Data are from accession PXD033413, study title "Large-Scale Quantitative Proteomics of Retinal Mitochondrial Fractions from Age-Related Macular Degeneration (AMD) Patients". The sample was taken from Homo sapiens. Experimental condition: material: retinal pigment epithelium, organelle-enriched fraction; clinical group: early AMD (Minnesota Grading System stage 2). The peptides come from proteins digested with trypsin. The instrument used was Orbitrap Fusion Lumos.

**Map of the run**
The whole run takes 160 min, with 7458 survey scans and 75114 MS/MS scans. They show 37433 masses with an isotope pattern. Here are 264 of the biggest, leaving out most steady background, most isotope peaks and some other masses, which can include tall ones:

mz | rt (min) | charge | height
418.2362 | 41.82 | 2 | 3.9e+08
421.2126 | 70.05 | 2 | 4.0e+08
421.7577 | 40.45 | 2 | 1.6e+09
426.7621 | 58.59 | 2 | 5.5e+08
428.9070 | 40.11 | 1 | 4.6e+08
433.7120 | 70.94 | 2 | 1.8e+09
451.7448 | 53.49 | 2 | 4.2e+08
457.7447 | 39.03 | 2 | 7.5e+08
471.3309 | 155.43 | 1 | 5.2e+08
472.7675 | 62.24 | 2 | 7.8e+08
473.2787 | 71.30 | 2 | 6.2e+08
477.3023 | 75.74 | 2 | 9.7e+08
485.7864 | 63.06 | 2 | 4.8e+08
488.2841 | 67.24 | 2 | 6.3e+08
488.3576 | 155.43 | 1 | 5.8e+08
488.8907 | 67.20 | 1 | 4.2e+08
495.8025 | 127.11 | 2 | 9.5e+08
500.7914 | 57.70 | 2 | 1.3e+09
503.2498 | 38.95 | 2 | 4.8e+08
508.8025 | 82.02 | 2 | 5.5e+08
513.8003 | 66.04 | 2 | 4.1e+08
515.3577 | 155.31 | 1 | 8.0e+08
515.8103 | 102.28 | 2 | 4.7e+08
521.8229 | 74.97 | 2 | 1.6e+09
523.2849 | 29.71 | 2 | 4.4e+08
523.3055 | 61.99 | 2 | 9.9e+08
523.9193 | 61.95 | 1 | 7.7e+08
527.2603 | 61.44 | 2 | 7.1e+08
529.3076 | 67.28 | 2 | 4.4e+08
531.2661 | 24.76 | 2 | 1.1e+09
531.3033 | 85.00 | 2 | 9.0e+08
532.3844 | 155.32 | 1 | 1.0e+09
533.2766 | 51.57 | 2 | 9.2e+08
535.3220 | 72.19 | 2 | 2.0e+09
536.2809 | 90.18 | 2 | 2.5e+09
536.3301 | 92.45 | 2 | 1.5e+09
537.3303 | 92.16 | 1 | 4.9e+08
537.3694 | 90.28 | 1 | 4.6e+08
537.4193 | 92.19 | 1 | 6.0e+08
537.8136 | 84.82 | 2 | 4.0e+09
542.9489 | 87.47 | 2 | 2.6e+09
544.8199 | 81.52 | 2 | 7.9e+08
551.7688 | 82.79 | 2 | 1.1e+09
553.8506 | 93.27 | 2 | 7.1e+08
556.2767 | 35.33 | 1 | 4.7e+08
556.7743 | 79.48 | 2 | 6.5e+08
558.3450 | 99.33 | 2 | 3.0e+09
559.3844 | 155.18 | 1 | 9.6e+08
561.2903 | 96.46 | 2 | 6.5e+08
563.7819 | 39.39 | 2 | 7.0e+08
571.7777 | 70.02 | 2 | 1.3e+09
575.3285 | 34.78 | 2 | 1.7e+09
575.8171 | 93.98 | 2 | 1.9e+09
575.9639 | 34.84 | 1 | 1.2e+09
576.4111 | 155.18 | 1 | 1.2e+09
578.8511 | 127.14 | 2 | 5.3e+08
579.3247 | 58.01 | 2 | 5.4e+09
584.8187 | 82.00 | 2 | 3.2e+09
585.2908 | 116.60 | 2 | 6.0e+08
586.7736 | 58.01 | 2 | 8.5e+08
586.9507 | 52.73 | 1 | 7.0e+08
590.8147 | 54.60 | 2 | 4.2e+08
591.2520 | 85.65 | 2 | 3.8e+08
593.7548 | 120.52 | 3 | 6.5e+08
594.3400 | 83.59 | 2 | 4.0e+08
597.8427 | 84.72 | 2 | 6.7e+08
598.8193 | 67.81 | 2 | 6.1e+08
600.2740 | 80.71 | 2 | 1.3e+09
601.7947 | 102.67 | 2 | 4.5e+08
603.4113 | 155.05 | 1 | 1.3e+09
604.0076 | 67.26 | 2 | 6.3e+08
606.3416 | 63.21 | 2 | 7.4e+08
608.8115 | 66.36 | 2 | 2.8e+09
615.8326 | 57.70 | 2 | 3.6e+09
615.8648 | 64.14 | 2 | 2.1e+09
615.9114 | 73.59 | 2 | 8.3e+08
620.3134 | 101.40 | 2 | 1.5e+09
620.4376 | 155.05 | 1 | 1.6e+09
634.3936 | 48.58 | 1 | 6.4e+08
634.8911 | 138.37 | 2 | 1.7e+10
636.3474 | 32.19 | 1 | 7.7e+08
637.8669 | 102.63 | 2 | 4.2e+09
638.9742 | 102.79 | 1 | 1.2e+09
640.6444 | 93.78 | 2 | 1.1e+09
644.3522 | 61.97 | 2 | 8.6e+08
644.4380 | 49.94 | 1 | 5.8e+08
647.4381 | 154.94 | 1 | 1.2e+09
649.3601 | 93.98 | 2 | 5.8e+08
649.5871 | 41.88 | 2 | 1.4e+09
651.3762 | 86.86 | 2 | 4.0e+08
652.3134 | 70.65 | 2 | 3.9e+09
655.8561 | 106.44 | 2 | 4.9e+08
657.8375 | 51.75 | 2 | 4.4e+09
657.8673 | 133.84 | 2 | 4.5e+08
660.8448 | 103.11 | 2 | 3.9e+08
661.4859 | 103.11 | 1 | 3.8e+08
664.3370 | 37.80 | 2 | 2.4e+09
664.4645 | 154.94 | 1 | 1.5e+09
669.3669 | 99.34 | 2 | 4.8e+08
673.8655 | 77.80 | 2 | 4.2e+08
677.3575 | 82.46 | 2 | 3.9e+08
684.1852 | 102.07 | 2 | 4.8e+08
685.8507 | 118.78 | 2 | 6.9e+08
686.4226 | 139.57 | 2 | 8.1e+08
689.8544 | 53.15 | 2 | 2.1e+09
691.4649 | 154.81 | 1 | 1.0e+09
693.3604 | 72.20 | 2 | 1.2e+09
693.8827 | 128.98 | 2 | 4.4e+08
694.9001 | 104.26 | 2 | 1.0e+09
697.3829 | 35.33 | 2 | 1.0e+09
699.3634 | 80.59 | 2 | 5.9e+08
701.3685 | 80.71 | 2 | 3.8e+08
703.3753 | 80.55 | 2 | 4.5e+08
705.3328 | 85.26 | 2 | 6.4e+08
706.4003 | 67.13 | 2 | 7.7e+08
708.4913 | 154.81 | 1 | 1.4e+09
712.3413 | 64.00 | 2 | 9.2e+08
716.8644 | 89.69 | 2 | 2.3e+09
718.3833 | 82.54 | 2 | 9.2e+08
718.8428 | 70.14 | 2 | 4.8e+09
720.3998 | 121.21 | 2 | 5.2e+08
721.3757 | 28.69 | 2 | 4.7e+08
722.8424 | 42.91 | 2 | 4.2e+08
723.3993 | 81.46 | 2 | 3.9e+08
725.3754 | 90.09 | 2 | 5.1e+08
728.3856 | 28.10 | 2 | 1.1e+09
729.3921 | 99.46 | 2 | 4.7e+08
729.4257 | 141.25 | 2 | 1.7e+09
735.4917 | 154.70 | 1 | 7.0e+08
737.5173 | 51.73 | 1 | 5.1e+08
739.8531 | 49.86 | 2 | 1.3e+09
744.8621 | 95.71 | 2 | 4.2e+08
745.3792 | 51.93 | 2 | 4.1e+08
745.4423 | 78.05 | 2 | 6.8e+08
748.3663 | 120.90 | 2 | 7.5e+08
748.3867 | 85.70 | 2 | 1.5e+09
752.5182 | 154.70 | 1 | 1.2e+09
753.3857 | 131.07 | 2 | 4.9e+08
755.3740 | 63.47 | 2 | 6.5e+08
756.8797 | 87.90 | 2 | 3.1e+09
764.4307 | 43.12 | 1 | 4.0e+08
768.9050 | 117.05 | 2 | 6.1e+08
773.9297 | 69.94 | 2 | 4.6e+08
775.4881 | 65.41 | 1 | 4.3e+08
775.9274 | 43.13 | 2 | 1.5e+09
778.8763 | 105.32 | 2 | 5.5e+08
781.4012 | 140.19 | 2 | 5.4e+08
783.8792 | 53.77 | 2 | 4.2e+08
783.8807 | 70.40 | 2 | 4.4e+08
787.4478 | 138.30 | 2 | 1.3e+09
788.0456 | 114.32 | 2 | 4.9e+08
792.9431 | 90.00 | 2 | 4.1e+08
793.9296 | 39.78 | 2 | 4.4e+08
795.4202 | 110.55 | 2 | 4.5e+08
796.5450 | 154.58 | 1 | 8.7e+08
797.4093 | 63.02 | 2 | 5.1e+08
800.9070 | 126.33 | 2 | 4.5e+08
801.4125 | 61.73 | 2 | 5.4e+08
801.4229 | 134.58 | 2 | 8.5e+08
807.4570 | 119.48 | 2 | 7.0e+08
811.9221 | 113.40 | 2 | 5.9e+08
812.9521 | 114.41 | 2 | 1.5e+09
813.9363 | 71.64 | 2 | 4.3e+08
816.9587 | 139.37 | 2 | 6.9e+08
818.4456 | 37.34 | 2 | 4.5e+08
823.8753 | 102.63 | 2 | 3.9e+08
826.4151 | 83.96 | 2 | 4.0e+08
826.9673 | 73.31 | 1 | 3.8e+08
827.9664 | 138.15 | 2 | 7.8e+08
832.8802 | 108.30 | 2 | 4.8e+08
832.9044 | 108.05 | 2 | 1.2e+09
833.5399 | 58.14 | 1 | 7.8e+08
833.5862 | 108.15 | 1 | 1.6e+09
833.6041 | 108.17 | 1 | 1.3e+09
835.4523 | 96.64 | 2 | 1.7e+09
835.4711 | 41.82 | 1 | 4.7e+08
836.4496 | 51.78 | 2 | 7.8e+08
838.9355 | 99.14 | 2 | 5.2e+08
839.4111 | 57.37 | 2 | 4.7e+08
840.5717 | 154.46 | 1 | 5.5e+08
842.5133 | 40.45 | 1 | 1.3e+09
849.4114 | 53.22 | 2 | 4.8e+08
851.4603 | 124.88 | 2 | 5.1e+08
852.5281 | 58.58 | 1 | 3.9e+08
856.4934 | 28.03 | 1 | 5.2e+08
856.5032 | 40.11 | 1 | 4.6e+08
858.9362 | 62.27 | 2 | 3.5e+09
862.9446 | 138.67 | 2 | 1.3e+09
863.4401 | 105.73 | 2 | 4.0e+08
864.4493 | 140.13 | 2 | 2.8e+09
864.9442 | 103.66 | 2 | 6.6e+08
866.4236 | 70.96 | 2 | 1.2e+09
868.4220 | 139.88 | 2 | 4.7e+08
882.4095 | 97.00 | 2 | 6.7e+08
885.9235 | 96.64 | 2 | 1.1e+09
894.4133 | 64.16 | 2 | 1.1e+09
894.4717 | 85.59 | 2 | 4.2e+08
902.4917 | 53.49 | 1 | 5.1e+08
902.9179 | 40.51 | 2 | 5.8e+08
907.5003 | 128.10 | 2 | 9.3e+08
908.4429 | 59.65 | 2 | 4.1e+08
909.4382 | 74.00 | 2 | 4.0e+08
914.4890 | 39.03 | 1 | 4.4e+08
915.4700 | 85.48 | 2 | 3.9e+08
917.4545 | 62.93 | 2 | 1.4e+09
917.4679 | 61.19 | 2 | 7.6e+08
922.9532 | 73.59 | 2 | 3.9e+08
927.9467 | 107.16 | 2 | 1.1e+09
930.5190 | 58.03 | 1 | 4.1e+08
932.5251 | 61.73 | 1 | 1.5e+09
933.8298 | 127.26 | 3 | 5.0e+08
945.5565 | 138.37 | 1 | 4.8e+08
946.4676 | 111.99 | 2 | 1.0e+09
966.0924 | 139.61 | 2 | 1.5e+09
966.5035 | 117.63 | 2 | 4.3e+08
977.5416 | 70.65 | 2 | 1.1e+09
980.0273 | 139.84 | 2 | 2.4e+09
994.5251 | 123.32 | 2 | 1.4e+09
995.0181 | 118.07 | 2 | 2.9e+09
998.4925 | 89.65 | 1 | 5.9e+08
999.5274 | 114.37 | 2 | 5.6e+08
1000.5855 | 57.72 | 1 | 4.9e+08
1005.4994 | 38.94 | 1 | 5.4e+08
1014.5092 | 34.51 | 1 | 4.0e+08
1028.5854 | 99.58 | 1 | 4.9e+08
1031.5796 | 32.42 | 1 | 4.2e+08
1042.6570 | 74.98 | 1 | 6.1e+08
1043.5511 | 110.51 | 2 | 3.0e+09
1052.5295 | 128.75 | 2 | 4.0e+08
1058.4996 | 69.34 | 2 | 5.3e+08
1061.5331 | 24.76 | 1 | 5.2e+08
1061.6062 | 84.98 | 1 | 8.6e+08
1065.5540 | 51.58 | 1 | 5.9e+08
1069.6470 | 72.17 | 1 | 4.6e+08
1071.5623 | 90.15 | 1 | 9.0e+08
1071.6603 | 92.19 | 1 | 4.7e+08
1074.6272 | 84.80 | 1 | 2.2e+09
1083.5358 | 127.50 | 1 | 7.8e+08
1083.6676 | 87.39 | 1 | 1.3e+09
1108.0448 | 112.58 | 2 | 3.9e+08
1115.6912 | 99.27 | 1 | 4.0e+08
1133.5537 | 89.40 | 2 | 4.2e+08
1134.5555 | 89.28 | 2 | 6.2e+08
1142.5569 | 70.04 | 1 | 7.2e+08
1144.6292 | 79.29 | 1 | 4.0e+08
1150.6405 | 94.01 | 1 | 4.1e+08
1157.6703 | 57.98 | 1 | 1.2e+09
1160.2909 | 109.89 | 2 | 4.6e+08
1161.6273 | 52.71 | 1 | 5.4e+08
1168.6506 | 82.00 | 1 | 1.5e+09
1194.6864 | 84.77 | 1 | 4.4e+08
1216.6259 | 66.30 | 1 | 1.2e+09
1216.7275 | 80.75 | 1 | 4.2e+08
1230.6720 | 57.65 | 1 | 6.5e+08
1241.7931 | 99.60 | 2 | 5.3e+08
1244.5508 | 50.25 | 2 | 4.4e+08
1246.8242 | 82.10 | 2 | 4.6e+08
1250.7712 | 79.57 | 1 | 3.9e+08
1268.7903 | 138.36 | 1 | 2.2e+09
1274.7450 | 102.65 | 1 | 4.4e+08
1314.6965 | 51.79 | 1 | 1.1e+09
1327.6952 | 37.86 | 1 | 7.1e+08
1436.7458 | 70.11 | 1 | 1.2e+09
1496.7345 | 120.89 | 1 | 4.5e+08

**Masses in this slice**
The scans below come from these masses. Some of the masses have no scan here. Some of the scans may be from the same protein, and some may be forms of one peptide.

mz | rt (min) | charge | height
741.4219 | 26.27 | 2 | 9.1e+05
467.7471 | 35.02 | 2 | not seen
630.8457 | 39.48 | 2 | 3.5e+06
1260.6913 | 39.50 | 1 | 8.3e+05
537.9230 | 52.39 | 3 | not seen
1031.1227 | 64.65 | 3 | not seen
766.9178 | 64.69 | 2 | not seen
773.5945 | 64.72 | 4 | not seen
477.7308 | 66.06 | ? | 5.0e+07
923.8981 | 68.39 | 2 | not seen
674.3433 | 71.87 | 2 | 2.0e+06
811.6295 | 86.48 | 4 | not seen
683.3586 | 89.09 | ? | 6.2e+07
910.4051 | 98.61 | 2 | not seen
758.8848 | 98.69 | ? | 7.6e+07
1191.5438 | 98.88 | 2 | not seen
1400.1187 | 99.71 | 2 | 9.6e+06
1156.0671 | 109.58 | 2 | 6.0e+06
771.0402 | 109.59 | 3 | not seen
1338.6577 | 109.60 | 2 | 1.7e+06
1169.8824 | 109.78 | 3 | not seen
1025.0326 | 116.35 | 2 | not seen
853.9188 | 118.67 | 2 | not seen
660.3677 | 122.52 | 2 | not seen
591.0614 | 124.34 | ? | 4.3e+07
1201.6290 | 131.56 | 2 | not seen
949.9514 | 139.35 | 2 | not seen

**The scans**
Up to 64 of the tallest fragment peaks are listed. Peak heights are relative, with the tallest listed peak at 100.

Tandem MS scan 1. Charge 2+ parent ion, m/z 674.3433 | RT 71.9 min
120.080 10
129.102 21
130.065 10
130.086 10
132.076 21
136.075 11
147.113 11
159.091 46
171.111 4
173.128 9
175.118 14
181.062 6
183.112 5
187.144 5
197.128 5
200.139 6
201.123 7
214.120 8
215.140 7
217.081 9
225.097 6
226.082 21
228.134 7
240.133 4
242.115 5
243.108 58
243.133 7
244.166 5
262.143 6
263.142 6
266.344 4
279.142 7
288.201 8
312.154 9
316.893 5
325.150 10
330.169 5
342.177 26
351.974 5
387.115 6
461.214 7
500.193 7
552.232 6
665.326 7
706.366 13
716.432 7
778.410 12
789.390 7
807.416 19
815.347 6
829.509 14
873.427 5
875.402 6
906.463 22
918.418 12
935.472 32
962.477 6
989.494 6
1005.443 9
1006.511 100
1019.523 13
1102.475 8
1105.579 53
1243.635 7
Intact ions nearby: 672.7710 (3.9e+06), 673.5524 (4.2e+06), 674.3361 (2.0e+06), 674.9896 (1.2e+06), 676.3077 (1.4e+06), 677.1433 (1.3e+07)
Peak assignments: {"y1": 175.118, "y2": 288.201, "y5": 706.366, "y6": 807.416, "y7": 935.472, "y8": 1006.511, "y9": 1105.579, "b2": 243.108, "b3": 342.177, "b2-H2O": 225.097, "b2-NH3": 226.082, "b3-NH3": 325.150, "int VA": 171.111, "int QV-CO": 200.139, "int QV": 228.134, "W immonium": 159.091}
Candidate peptides: {"NQVAQTWTMLR": "high, 99%"}

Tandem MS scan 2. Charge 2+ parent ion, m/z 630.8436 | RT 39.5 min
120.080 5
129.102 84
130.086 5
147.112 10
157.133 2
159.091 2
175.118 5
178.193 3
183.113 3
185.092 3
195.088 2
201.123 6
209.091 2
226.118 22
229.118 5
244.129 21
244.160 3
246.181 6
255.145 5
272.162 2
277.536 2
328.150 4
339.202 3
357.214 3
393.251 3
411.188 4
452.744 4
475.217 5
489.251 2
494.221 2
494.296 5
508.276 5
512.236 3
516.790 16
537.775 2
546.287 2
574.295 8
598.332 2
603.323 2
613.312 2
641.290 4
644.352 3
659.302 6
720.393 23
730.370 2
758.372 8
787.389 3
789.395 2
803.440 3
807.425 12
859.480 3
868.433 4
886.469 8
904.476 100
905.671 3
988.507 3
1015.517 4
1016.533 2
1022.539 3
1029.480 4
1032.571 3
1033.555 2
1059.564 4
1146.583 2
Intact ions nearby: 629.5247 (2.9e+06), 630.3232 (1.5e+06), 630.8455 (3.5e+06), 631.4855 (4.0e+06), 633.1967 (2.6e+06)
Peak assignments: {"y1": 147.112, "y2": 246.181, "y3": 393.251, "y4": 494.296, "y6": 720.393, "y7": 807.425, "y8": 904.476, "y8²⁺": 452.744, "y9": 1032.571, "y9²⁺": 516.790, "b2": 229.118, "b3": 357.214, "b8": 868.433, "b9": 1015.517, "y1-H2O": 129.102, "y1-NH3": 130.086, "y8-H2O": 886.469, "y9-NH3²⁺": 508.276, "b3-H2O": 339.202, "a2": 201.123, "int PS": 185.092, "int DK": 244.129, "int PET": 328.150, "int PSPE": 411.188, "int PETF": 475.217, "int PSPET": 512.236, "int PSPETF": 659.302, "F immonium": 120.080}
Candidate peptides: {"LDKPSPETFVK": "high, 99%"}

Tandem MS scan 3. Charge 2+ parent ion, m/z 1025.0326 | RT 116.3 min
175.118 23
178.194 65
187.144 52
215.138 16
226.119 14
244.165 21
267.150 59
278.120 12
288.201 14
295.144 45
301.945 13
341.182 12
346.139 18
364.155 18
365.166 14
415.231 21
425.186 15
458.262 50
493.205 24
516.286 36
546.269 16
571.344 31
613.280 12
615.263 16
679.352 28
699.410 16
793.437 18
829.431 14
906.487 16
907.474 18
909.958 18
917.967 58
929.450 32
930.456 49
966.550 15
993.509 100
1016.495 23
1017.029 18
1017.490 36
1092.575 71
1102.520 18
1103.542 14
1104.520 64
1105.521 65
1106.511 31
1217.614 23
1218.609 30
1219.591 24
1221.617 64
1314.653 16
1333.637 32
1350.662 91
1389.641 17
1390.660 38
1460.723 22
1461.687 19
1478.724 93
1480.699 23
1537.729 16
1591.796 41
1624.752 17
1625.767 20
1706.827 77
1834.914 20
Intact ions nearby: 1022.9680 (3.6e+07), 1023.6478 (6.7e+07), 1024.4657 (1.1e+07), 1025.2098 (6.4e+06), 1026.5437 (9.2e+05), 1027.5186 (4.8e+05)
Peak assignments: {"y1": 175.118, "y2": 288.201, "y4": 516.286, "y5": 679.352, "y7": 906.487, "y8": 993.509, "y9": 1092.575, "y10": 1221.617, "y11": 1350.662, "y12": 1478.724, "y13": 1591.796, "y14": 1706.827, "y15": 1834.914, "y15²⁺": 917.967, "b2": 215.138, "b4": 458.262, "b5": 571.344, "b6": 699.410, "y11-NH3": 1333.637, "y12-H2O": 1460.723, "y12-NH3": 1461.687, "b16-NH3²⁺": 929.450, "a2": 187.144}
Candidate peptides: {"TIKDLQEEVSNLYNNIR": "high, 99%"}

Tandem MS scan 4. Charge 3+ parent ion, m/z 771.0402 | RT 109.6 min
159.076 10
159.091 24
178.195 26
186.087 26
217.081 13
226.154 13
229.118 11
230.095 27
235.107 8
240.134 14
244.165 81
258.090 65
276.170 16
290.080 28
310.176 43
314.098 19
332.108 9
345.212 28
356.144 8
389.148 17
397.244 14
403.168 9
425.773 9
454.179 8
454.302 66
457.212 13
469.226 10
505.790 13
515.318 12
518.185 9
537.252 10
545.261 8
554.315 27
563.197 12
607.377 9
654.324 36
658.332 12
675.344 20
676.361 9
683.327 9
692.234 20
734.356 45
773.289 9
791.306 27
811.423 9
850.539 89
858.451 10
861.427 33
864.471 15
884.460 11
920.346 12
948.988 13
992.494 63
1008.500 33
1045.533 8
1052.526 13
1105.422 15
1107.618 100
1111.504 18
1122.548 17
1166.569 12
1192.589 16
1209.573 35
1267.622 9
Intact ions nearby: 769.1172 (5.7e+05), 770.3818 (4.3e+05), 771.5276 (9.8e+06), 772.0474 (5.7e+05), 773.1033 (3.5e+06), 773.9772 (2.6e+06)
Peak assignments: {"y2": 244.165, "y4": 454.302, "y8": 850.539, "y8²⁺": 425.773, "y9²⁺": 505.790, "y10": 1107.618, "y10²⁺": 554.315, "b2": 290.080, "b3": 403.168, "b4": 563.197, "b5": 692.234, "b6": 791.306, "b7": 920.346, "b9": 1105.422, "y2-H2O": 226.154, "b6-H2O": 773.289, "int C(+57.02)EV": 389.148, "int PSLV": 397.244, "int PSLVPL": 607.377, "int PC(+57.02)PSLV": 654.324}
Candidate peptides: {"EC(+57.02)IC(+57.02)EVEGQVPC(+57.02)PSLVPLPK": "high, 99%"}

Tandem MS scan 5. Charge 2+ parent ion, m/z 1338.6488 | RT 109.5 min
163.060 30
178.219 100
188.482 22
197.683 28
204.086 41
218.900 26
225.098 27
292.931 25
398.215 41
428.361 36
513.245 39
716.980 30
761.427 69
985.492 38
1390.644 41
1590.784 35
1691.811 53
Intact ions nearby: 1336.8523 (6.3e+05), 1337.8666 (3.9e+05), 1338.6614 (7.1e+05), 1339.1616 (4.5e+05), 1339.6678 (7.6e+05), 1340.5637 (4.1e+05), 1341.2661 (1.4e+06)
Peak assignments: {"y6": 761.427, "y11": 1390.644, "y13": 1590.784, "y14": 1691.811, "b3": 398.215, "b4": 513.245, "b8": 985.492}
Candidate peptides: {"IFHDLDMLTTVQEENEPVIYNR": "fairly high, 90%"}

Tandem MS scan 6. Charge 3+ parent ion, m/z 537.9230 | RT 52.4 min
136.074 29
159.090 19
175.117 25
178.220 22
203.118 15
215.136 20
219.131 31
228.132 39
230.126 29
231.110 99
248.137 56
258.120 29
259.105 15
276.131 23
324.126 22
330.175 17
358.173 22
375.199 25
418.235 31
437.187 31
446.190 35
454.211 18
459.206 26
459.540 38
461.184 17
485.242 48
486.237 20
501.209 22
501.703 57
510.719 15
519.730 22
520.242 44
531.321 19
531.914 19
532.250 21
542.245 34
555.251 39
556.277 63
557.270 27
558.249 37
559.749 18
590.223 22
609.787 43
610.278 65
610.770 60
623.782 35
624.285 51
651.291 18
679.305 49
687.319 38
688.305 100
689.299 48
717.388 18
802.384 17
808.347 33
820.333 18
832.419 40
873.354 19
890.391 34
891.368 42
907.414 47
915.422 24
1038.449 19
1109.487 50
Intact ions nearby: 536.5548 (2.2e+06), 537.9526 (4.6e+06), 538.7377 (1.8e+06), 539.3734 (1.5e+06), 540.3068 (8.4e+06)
Peak assignments: {"y2": 219.131, "y5": 542.245, "y6": 679.305, "y7": 808.347, "y8": 907.414, "y8²⁺": 454.211, "y9": 1038.449, "y9²⁺": 519.730, "y10": 1109.487, "y10²⁺": 555.251, "b2": 276.131, "b3": 375.199, "y11-NH3²⁺": 610.770, "b2-H2O": 258.120, "b2-NH3": 259.105, "b3-NH3": 358.173, "b4-H2O": 485.242, "b5-H2O": 556.277, "b5-NH3": 557.270, "b6-H2O": 687.319, "b6-NH3": 688.305, "b8-H2O": 915.422, "b11-H2O²⁺": 623.782, "a2": 248.137, "precursor-H2O³⁺": 531.914, "int VQ": 228.132, "int EHG": 324.126, "int EHGH": 461.184, "precursor-H2O³⁺+i": 532.250, "b11-H2O²⁺+i": 624.285}
Candidate peptides: {"QFVQAMVEHGHELS": "high, 99%"}

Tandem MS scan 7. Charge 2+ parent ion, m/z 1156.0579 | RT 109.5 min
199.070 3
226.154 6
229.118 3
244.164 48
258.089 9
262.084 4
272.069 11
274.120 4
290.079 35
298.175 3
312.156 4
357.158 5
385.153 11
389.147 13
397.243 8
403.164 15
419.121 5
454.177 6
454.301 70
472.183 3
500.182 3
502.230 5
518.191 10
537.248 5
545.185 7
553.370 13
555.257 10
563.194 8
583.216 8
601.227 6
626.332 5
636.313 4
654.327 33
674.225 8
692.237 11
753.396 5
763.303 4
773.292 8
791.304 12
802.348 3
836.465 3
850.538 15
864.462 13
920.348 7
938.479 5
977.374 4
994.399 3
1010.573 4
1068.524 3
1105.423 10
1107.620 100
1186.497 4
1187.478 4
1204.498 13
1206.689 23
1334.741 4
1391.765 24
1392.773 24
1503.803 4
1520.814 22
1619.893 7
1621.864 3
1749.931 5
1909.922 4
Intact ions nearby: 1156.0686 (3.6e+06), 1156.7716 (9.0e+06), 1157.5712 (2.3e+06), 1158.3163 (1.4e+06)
Same neutral mass as scan 4, in a different charge state and at about the same time. Recurring here: that scan's b5, b6, b7, b9, y2, y4, y8 and y10.
Peak assignments: {"y2": 244.164, "y4": 454.301, "y5": 553.370, "y8": 850.538, "y9": 1010.573, "y10": 1107.620, "y11": 1206.689, "y12": 1334.741, "y13": 1391.765, "y14": 1520.814, "y15": 1619.893, "b2": 290.079, "b3": 403.164, "b4": 563.194, "b5": 692.237, "b6": 791.304, "b7": 920.348, "b8": 977.374, "b9": 1105.423, "b10": 1204.498, "y2-H2O": 226.154, "b2-H2O": 272.069, "b3-H2O": 385.153, "b4-H2O": 545.185, "b5-H2O": 674.225, "b6-H2O": 773.292, "b10-NH3": 1187.478, "a2": 262.084, "int EV": 229.118, "int PC(+57.02)": 258.089, "int C(+57.02)I": 274.120, "int PSL": 298.175, "int VPC(+57.02)": 357.158, "int C(+57.02)EV": 389.147, "int PSLV": 397.243, "int IC(+57.02)EV": 502.230, "int C(+57.02)EVE": 518.191, "int PC(+57.02)PSL": 555.257, "int PC(+57.02)PSLV": 654.327, "y13+i": 1392.773}
Candidate peptides: {"EC(+57.02)IC(+57.02)EVEGQVPC(+57.02)PSLVPLPK": "high, 99%"}

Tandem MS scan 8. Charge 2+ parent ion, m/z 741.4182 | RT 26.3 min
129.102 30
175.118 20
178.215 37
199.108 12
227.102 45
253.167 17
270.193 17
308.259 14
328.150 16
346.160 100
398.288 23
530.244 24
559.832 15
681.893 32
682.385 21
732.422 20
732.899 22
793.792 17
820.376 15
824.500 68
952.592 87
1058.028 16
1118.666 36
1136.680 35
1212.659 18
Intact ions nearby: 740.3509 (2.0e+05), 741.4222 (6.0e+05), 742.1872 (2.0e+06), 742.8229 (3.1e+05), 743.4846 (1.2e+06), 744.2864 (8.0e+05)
Peak assignments: {"y3": 346.160, "y5": 530.244, "y11": 1212.659, "b2": 270.193, "b3": 398.288, "b7": 824.500, "b8": 952.592, "b10": 1136.680, "b12²⁺": 681.893, "y3-H2O": 328.150, "b2-NH3": 253.167, "b10-H2O": 1118.666, "b10-H2O²⁺": 559.832, "precursor-H2O²⁺": 732.422, "precursor-NH3²⁺": 732.899, "int PT": 199.108, "int PE": 227.102}
Candidate peptides: {"IRKPTLDKPSPET": "high, 99%"}

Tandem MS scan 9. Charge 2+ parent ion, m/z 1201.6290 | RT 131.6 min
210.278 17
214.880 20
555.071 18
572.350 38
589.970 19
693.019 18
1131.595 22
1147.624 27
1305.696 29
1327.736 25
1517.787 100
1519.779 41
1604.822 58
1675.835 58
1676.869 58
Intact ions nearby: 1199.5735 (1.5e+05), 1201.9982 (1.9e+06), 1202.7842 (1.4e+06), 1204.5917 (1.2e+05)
Peak assignments: {"y5": 572.350, "y10": 1147.624, "y12": 1305.696, "y14": 1517.787, "y15": 1604.822, "y16": 1675.835}
Candidate peptides: {"LSAPSSLAASPDGTLYIADLGNIR": "fairly high, 90%"}

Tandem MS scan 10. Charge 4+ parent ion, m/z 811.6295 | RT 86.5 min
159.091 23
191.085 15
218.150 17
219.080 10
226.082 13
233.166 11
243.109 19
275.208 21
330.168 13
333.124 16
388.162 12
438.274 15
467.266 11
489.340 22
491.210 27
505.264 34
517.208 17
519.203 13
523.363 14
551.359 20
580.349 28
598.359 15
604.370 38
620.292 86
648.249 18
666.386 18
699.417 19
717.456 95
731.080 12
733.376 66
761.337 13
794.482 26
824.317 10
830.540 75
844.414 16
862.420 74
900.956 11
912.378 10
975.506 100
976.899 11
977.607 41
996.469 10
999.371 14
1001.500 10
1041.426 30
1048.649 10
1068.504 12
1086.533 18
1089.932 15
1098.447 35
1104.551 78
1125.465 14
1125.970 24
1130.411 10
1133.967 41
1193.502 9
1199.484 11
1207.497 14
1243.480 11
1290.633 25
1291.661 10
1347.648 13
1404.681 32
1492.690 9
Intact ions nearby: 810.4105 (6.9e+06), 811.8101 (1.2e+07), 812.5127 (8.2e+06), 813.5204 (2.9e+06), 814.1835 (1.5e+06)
Peak assignments: {"y2": 275.208, "y4": 489.340, "y5": 604.370, "y6": 717.456, "y7": 830.540, "y8": 977.607, "y9": 1048.649, "y15²⁺": 900.956, "b2": 243.109, "b9": 999.371, "b10": 1130.411, "b11": 1243.480, "b16²⁺": 912.378, "b17²⁺": 976.899, "b18²⁺": 1041.426, "b19²⁺": 1098.447, "b20²⁺": 1133.967, "b21²⁺": 1207.497, "y26-NH3²⁺": 1492.690, "b2-NH3": 226.082, "b19-NH3²⁺": 1089.932, "b20-NH3²⁺": 1125.465, "int LDT": 330.168, "b20-NH3²⁺+i": 1125.970}
Candidate peptides: {"NQC(+57.02)TDHGADMISIHNEEENAFILDTLKK": "high, 99%"}

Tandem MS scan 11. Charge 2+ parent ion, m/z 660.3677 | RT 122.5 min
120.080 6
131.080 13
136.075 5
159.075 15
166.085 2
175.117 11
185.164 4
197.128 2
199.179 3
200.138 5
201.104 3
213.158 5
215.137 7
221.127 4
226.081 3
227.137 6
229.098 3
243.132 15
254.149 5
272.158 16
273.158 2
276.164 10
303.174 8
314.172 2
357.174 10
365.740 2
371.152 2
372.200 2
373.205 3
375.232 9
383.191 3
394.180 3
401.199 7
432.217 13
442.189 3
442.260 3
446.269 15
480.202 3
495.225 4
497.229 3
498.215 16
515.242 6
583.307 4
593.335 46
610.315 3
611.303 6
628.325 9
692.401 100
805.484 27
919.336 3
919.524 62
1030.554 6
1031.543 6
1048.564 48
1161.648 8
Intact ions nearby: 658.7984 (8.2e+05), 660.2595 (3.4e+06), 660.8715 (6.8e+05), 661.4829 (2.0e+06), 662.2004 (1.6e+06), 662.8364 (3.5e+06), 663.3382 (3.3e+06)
Peak assignments: {"y1": 175.117, "y2": 276.164, "y3": 375.232, "y4": 446.269, "y5": 593.335, "y6": 692.401, "y7": 805.484, "y8": 919.524, "y9": 1048.564, "y10": 1161.648, "b2": 159.075, "b3": 272.158, "b4": 401.199, "b5": 515.242, "b6": 628.325, "y9-H2O": 1030.554, "y9-NH3": 1031.543, "b3-H2O": 254.149, "b4-H2O": 383.191, "b5-H2O": 497.229, "b5-NH3": 498.215, "b6-H2O": 610.315, "b6-NH3": 611.303, "a2": 131.080, "a4": 373.205, "int IV-CO": 185.164, "int IV": 213.158, "int LE-CO": 215.137, "int LE": 243.132, "int LEN": 357.174, "F immonium": 120.080}
Candidate peptides: {"SALENIVFAVTR": "high, 99%"}

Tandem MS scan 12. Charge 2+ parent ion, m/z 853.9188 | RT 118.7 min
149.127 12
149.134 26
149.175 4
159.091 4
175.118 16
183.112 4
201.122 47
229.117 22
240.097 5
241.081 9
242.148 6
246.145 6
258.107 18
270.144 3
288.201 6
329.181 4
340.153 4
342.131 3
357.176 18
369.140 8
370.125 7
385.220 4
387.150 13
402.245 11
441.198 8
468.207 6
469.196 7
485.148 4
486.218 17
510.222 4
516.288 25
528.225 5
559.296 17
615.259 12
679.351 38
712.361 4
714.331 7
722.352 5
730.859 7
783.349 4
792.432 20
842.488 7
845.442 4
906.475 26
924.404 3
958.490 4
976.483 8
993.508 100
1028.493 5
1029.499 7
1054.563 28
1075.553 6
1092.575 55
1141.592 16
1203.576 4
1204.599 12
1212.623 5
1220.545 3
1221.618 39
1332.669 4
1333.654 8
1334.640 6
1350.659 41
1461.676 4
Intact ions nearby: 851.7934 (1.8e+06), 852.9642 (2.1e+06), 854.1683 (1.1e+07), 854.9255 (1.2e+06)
Relative to scan 3, the neutral mass is about 342.23 Da lighter. Shared peaks include scan 3's y2, y4, y5, y7, y8, y9, y10 and y11. Moved by the same mass: that scan's b5 to 229.117 (b2 here), b6 to 357.176 (b3 here).
Peak assignments: {"y1": 175.118, "y2": 288.201, "y3": 402.245, "y4": 516.288, "y5": 679.351, "y6": 792.432, "y7": 906.475, "y8": 993.508, "y9": 1092.575, "y10": 1221.618, "y11": 1350.659, "b2": 229.117, "b3": 357.176, "b4": 486.218, "b5": 615.259, "b6": 714.331, "b9": 1028.493, "y3-NH3": 385.220, "y8-NH3": 976.483, "y9-NH3": 1075.553, "y10-NH3": 1204.599, "y12-H2O²⁺": 730.859, "b4-H2O": 468.207, "b4-NH3": 469.196, "b7-H2O": 783.349, "a2": 201.122, "a3": 329.181, "int QE-H2O": 240.097, "int LQ": 242.148, "int QE": 258.107, "int QEE-H2O": 369.140, "int QEE": 387.150}
Candidate peptides: {"DLQEEVSNLYNNIR": "high, 99%"}

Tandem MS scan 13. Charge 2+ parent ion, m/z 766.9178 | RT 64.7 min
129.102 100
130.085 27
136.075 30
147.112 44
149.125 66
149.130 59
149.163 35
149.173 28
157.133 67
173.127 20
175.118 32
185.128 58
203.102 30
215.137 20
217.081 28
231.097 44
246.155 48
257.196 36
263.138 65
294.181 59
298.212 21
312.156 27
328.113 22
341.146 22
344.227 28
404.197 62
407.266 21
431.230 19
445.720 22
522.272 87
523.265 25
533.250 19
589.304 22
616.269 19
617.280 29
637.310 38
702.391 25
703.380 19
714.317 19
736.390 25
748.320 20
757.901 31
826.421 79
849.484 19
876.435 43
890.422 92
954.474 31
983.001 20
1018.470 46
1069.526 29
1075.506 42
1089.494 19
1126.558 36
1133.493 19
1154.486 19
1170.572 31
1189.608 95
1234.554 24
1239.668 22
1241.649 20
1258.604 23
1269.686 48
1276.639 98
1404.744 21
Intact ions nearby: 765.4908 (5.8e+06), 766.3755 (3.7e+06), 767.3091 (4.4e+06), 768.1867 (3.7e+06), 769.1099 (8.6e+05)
Peak assignments: {"y1": 147.112, "y2": 294.181, "y3": 407.266, "y5": 637.310, "y6": 736.390, "y7": 849.484, "y10": 1189.608, "y11": 1276.639, "y12": 1404.744, "b2": 257.196, "b3": 344.227, "b10": 1126.558, "b11": 1239.668, "y1-H2O": 129.102, "y1-NH3": 130.085, "precursor-H2O²⁺": 757.901, "int PNE": 341.146}
Candidate peptides: {"KKSPNELVDDLFK": "high, 99%"}

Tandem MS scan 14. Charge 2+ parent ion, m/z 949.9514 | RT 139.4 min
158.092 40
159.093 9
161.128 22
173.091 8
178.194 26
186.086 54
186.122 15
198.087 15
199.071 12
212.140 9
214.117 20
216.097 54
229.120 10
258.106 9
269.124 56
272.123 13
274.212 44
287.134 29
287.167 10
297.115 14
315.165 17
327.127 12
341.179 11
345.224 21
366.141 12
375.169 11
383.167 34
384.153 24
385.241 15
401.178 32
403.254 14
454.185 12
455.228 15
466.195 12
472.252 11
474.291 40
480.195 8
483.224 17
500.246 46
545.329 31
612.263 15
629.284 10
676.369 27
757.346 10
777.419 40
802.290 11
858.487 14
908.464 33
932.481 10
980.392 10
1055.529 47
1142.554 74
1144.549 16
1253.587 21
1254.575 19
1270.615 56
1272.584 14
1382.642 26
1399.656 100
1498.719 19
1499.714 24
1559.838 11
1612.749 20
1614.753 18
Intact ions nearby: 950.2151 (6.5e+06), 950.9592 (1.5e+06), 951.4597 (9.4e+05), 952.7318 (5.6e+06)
Peak assignments: no ion series assigned
Candidate peptides: no reliable match

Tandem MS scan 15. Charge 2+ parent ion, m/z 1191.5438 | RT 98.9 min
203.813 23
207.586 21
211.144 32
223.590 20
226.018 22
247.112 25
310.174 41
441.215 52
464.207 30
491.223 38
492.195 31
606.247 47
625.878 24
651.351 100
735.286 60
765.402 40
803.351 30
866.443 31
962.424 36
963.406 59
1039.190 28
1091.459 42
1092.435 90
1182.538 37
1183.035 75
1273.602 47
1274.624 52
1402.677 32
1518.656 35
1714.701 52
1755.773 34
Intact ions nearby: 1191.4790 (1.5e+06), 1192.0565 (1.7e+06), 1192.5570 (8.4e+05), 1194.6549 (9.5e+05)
Peak assignments: {"y2": 310.174, "y3": 441.215, "y5": 651.351, "y6": 765.402, "y7": 866.443, "y11": 1402.677, "b4-NH3": 492.195, "b5-NH3": 606.247, "b6-NH3": 735.286, "b8-NH3": 963.406, "b9-H2O": 1091.459, "b9-NH3": 1092.435, "b14-NH3": 1714.701, "precursor-H2O²⁺": 1182.538, "precursor-NH3²⁺": 1183.035, "int PI": 211.144}
Candidate peptides: {"QWGHNELDEPFYTNPIMYK": "fairly high, 90%"}

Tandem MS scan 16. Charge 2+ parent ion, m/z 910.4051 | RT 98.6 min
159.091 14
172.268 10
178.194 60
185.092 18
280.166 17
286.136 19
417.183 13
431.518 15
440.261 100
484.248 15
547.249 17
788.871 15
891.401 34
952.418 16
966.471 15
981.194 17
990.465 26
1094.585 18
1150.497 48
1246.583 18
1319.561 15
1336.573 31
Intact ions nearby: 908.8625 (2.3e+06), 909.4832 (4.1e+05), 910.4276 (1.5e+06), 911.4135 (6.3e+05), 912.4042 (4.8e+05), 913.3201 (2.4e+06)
Peak assignments: {"y5": 547.249, "y8": 891.401, "y9": 990.465, "y10": 1150.497, "y11": 1336.573, "b5": 484.248, "y11-NH3": 1319.561, "W immonium": 159.091}
Candidate peptides: {"ADPSLWC(+57.02)VSAWNDNGK": "fairly high, 90%"}

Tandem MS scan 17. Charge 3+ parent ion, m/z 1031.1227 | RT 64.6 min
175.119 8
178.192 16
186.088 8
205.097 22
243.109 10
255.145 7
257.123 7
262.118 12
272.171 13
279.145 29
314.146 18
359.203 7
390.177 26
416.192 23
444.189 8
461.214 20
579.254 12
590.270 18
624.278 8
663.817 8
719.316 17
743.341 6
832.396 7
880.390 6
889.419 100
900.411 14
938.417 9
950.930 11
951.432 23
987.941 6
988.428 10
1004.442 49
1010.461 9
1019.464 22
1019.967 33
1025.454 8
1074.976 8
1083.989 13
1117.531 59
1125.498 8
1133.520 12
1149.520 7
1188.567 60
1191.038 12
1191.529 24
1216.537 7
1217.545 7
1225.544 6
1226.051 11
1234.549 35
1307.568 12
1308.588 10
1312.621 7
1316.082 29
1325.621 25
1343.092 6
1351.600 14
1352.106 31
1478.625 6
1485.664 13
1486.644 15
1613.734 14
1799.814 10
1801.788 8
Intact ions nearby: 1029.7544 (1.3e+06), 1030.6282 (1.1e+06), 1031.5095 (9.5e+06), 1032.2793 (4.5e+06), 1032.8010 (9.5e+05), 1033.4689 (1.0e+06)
Peak assignments: {"y1": 175.119, "y2": 272.171, "y3": 359.203, "y5": 590.270, "y6": 719.316, "y7": 832.396, "y8": 889.419, "y9": 1004.442, "y10": 1117.531, "y11": 1188.567, "y12": 1325.621, "y13": 1485.664, "y16": 1799.814, "y16²⁺": 900.411, "y17²⁺": 950.930, "y18²⁺": 1019.464, "y19²⁺": 1083.989, "y20²⁺": 1133.520, "y21²⁺": 1191.038, "y22²⁺": 1234.549, "y23²⁺": 1316.082, "y24²⁺": 1351.600, "b2": 205.097, "b3": 262.118, "b4": 390.177, "b5": 461.214, "b6": 624.278, "y2-NH3": 255.145, "y12-NH3": 1308.588, "y18-H2O²⁺": 1010.461, "y19-H2O²⁺": 1074.976, "y22-H2O²⁺": 1225.544, "y23-NH3²⁺": 1307.568, "y24-NH3²⁺": 1343.092, "b5-NH3": 444.189, "precursor-NH3³⁺": 1025.454, "int GQ": 186.088, "int GGQ": 243.109, "int GQA": 257.123, "int GGQA": 314.146, "y17²⁺+i": 951.432, "y18²⁺+i": 1019.967, "y22-H2O²⁺+i": 1226.051, "y24²⁺+i": 1352.106}
Candidate peptides: {"FGGQAYSDVEHTSVQC(+57.02)HALDGIEC(+57.02)ASPR": "high, 99%"}

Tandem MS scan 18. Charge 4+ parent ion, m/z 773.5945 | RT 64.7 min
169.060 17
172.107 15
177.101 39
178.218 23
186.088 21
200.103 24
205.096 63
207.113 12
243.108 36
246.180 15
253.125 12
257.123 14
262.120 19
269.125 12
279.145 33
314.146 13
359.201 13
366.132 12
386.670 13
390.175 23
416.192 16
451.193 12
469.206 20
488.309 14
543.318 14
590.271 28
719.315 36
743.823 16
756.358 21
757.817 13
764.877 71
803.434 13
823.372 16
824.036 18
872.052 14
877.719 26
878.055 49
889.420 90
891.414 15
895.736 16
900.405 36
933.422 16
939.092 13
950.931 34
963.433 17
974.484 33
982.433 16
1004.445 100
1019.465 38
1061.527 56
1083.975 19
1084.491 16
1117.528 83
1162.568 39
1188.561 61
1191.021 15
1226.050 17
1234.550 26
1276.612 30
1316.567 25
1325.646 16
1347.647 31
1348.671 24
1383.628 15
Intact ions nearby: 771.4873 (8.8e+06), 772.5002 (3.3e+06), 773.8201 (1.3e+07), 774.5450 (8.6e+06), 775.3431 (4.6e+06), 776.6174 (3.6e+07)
The same neutral mass as scan 17, at another charge and at about the same time. Recurring here: scan 17's y11, y12, y16²⁺, y17²⁺, y18²⁺, y19²⁺, y21²⁺ and y22²⁺.
Peak assignments: {"y3": 359.201, "y5": 590.271, "y6": 719.315, "y8": 889.420, "y9": 1004.445, "y10": 1117.528, "y11": 1188.561, "y12": 1325.646, "y16²⁺": 900.405, "y17²⁺": 950.931, "y18²⁺": 1019.465, "y19²⁺": 1083.975, "y21²⁺": 1191.021, "y22²⁺": 1234.550, "y22³⁺": 823.372, "y23³⁺": 877.719, "b2": 205.096, "b3": 262.120, "b4": 390.175, "y4-NH3²⁺": 207.113, "y16-H2O²⁺": 891.414, "y22-NH3²⁺": 1226.050, "a2": 177.101, "int QA-CO": 172.107, "int GQ": 186.088, "int QA": 200.103, "int GGQ": 243.108, "int GQA": 257.123, "int GGQA": 314.146, "int YSD": 366.132, "y23³⁺+i": 878.055}
Candidate peptides: {"FGGQAYSDVEHTSVQC(+57.02)HALDGIEC(+57.02)ASPR": "high, 99%"}

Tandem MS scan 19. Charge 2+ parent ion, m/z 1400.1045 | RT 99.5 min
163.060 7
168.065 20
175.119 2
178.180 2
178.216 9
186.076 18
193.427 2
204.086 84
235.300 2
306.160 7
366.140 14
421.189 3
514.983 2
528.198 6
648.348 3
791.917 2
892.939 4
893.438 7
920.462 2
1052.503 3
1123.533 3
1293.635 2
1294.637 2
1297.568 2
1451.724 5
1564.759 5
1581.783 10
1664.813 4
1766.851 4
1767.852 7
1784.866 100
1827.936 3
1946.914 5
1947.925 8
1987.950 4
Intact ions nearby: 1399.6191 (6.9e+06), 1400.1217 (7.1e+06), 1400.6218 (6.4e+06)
Peak assignments: {"y1": 175.119, "y5": 648.348, "y8": 920.462, "b3": 421.189, "a2": 306.160, "oxonium HexNAc-2H2O": 168.065, "oxonium HexNAc-H2O": 186.076, "oxonium HexNAc": 204.086, "oxonium HexHexNAc": 366.140, "oxonium Hex2HexNAc": 528.198, "Y1²⁺": 892.939, "Y0": 1581.783, "Y1": 1784.866, "Y2": 1987.950, "Y1²⁺+i": 893.438}
Candidate peptides: {"WFSAGLASN(+1216.42)SSWLR at M+1": "fairly high, 90%"}

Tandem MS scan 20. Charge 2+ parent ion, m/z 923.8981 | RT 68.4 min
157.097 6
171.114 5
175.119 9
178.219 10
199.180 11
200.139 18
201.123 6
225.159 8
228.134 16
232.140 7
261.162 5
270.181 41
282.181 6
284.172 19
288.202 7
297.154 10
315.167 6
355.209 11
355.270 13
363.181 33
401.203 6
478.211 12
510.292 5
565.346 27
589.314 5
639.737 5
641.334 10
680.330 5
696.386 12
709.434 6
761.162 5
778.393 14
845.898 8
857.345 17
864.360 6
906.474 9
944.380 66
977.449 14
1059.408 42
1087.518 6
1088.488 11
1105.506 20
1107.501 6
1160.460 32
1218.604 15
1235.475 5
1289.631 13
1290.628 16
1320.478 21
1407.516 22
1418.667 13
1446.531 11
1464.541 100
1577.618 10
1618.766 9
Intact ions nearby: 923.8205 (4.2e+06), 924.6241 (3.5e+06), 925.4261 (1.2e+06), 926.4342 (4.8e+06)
Peak assignments: {"y1": 175.119, "y2": 232.140, "y3": 363.181, "y4": 478.211, "y7": 857.345, "y8": 944.380, "y9": 1059.408, "y10": 1160.460, "y11": 1320.478, "y12": 1407.516, "y13": 1464.541, "y14": 1577.618, "b2": 157.097, "b3": 270.181, "y13-H2O": 1446.531, "int GL": 171.114}
Candidate peptides: {"VGLIGSC(+57.02)TN(+0.98)SSYEDMGR": "high, 99%"}

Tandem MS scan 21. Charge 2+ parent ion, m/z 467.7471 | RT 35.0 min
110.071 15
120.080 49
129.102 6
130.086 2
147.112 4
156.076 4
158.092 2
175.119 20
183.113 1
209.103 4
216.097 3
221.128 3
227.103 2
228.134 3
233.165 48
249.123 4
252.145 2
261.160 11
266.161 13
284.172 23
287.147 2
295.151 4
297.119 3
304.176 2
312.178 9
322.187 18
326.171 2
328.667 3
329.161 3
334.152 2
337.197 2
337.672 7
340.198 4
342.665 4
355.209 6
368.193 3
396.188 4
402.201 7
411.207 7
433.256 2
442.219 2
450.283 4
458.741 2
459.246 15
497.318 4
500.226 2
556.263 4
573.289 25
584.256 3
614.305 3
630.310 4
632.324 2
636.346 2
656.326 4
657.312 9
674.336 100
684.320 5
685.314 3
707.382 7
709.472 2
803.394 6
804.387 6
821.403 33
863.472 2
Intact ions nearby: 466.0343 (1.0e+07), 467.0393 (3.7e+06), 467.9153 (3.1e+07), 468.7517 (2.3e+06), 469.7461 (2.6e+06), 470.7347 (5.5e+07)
Peak assignments: {"y1": 175.119, "y2": 312.178, "y3": 459.246, "y4": 573.289, "y4²⁺": 287.147, "y5": 674.336, "y5²⁺": 337.672, "y6": 821.403, "y6²⁺": 411.207, "b2": 261.160, "y1-NH3": 158.092, "y2-NH3": 295.151, "y3-NH3": 442.219, "y4-NH3": 556.263, "y5-H2O": 656.326, "y5-NH3": 657.312, "y5-H2O²⁺": 328.667, "y5-NH3²⁺": 329.161, "y6-H2O": 803.394, "y6-H2O²⁺": 402.201, "a2": 233.165, "precursor-H2O²⁺": 458.741, "int TN": 216.097, "int FT-CO": 221.128, "int FT": 249.123, "int TNFH": 500.226, "H immonium": 110.071, "F immonium": 120.080}
Candidate peptides: {"LFTNFHR": "medium, 70%", "IFTNFHR": "very low, 30%"}
The sequence fits with Ile and with Leu.

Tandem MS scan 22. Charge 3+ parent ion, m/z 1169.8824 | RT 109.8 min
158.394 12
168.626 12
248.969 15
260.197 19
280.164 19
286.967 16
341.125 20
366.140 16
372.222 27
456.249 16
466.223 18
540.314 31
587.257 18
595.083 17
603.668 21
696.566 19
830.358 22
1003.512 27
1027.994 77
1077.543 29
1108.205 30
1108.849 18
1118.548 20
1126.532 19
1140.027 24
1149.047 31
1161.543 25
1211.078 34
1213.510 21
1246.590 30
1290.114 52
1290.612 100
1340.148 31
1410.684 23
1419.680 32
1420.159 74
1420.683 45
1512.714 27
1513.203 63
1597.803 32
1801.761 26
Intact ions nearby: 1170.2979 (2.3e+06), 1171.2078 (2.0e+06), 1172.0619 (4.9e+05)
Peak assignments: {"y17²⁺": 1003.512, "y20²⁺": 1211.078, "y21²⁺": 1246.590, "y22²⁺": 1290.114, "y24²⁺": 1419.680, "y25²⁺": 1512.714, "b7": 830.358, "b16": 1801.761, "y24-H2O²⁺": 1410.684, "b5-H2O": 466.223, "y22²⁺+i": 1290.612, "y25²⁺+i": 1513.203}
Candidate peptides: {"ADPSLWC(+57.02)VSAWNDNGKEQMVDASRPELLYR": "fairly high, 90%"}

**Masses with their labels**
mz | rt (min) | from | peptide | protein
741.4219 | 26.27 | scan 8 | IRKPTLDKPSPET | HSD17B12
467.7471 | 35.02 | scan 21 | LFTNFHR (I or L uncertain) | PITPNA (or a close relative)
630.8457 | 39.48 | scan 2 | LDKPSPETFVK | HSD17B12
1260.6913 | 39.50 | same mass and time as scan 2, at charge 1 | LDKPSPETFVK | HSD17B12
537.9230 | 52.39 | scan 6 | QFVQAMVEHGHELS | ABHD3
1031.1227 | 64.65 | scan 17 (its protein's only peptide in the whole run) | FGGQAYSDVEHTSVQC(+57.02)HALDGIEC(+57.02)ASPR | TM2D2 (rests on one peptide)
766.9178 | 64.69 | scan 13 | KKSPNELVDDLFK | NSFL1C
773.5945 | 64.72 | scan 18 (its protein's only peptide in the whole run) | FGGQAYSDVEHTSVQC(+57.02)HALDGIEC(+57.02)ASPR | TM2D2 (rests on one peptide)
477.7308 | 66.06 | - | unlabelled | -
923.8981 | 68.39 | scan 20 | VGLIGSC(+57.02)TN(+0.98)SSYEDMGR | ACO2
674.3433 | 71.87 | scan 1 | NQVAQTWTMLR | WDR24
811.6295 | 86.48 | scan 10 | NQC(+57.02)TDHGADMISIHNEEENAFILDTLKK | CD302 (or a close relative)
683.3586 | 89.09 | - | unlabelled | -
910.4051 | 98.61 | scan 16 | ADPSLWC(+57.02)VSAWNDNGK | MGAT1
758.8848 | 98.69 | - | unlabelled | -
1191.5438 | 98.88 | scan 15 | QWGHNELDEPFYTNPIMYK | DHTKD1
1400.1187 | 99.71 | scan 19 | WFSAGLASN(+1216.42)SSWLR at M+1 | PTGDS
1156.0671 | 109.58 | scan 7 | EC(+57.02)IC(+57.02)EVEGQVPC(+57.02)PSLVPLPK | MRPS25
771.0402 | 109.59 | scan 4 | EC(+57.02)IC(+57.02)EVEGQVPC(+57.02)PSLVPLPK | MRPS25
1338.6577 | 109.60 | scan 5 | IFHDLDMLTTVQEENEPVIYNR | LACTB
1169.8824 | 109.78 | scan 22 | ADPSLWC(+57.02)VSAWNDNGKEQMVDASRPELLYR | MGAT1
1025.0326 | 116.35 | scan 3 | TIKDLQEEVSNLYNNIR | UFL1
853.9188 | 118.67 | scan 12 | DLQEEVSNLYNNIR | UFL1
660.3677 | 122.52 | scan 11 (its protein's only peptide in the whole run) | SALENIVFAVTR | PDSS2 (rests on one peptide)
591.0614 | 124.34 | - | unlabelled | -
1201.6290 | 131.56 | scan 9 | LSAPSSLAASPDGTLYIADLGNIR | TENM3
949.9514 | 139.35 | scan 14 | unlabelled | -

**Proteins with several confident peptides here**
- Scans 2 and 8: 2 peptides of Very-long-chain 3-oxoacyl-CoA reductase (HSD17B12, Q53GQ0). These scans cover residues 242-257 of its 312 residues.
- Scans 3 and 12: 2 peptides of E3 UFM1-protein ligase 1 (UFL1, O94874). These scans cover residues 536-552 of its 794 residues.
- Scans 16 and 22: 2 peptides of Alpha-1,3-mannosyl-glycoprotein 2-beta-N-acetylglucosaminyltransferase (MGAT1, P26572). These scans cover residues 231-260 of its 445 residues.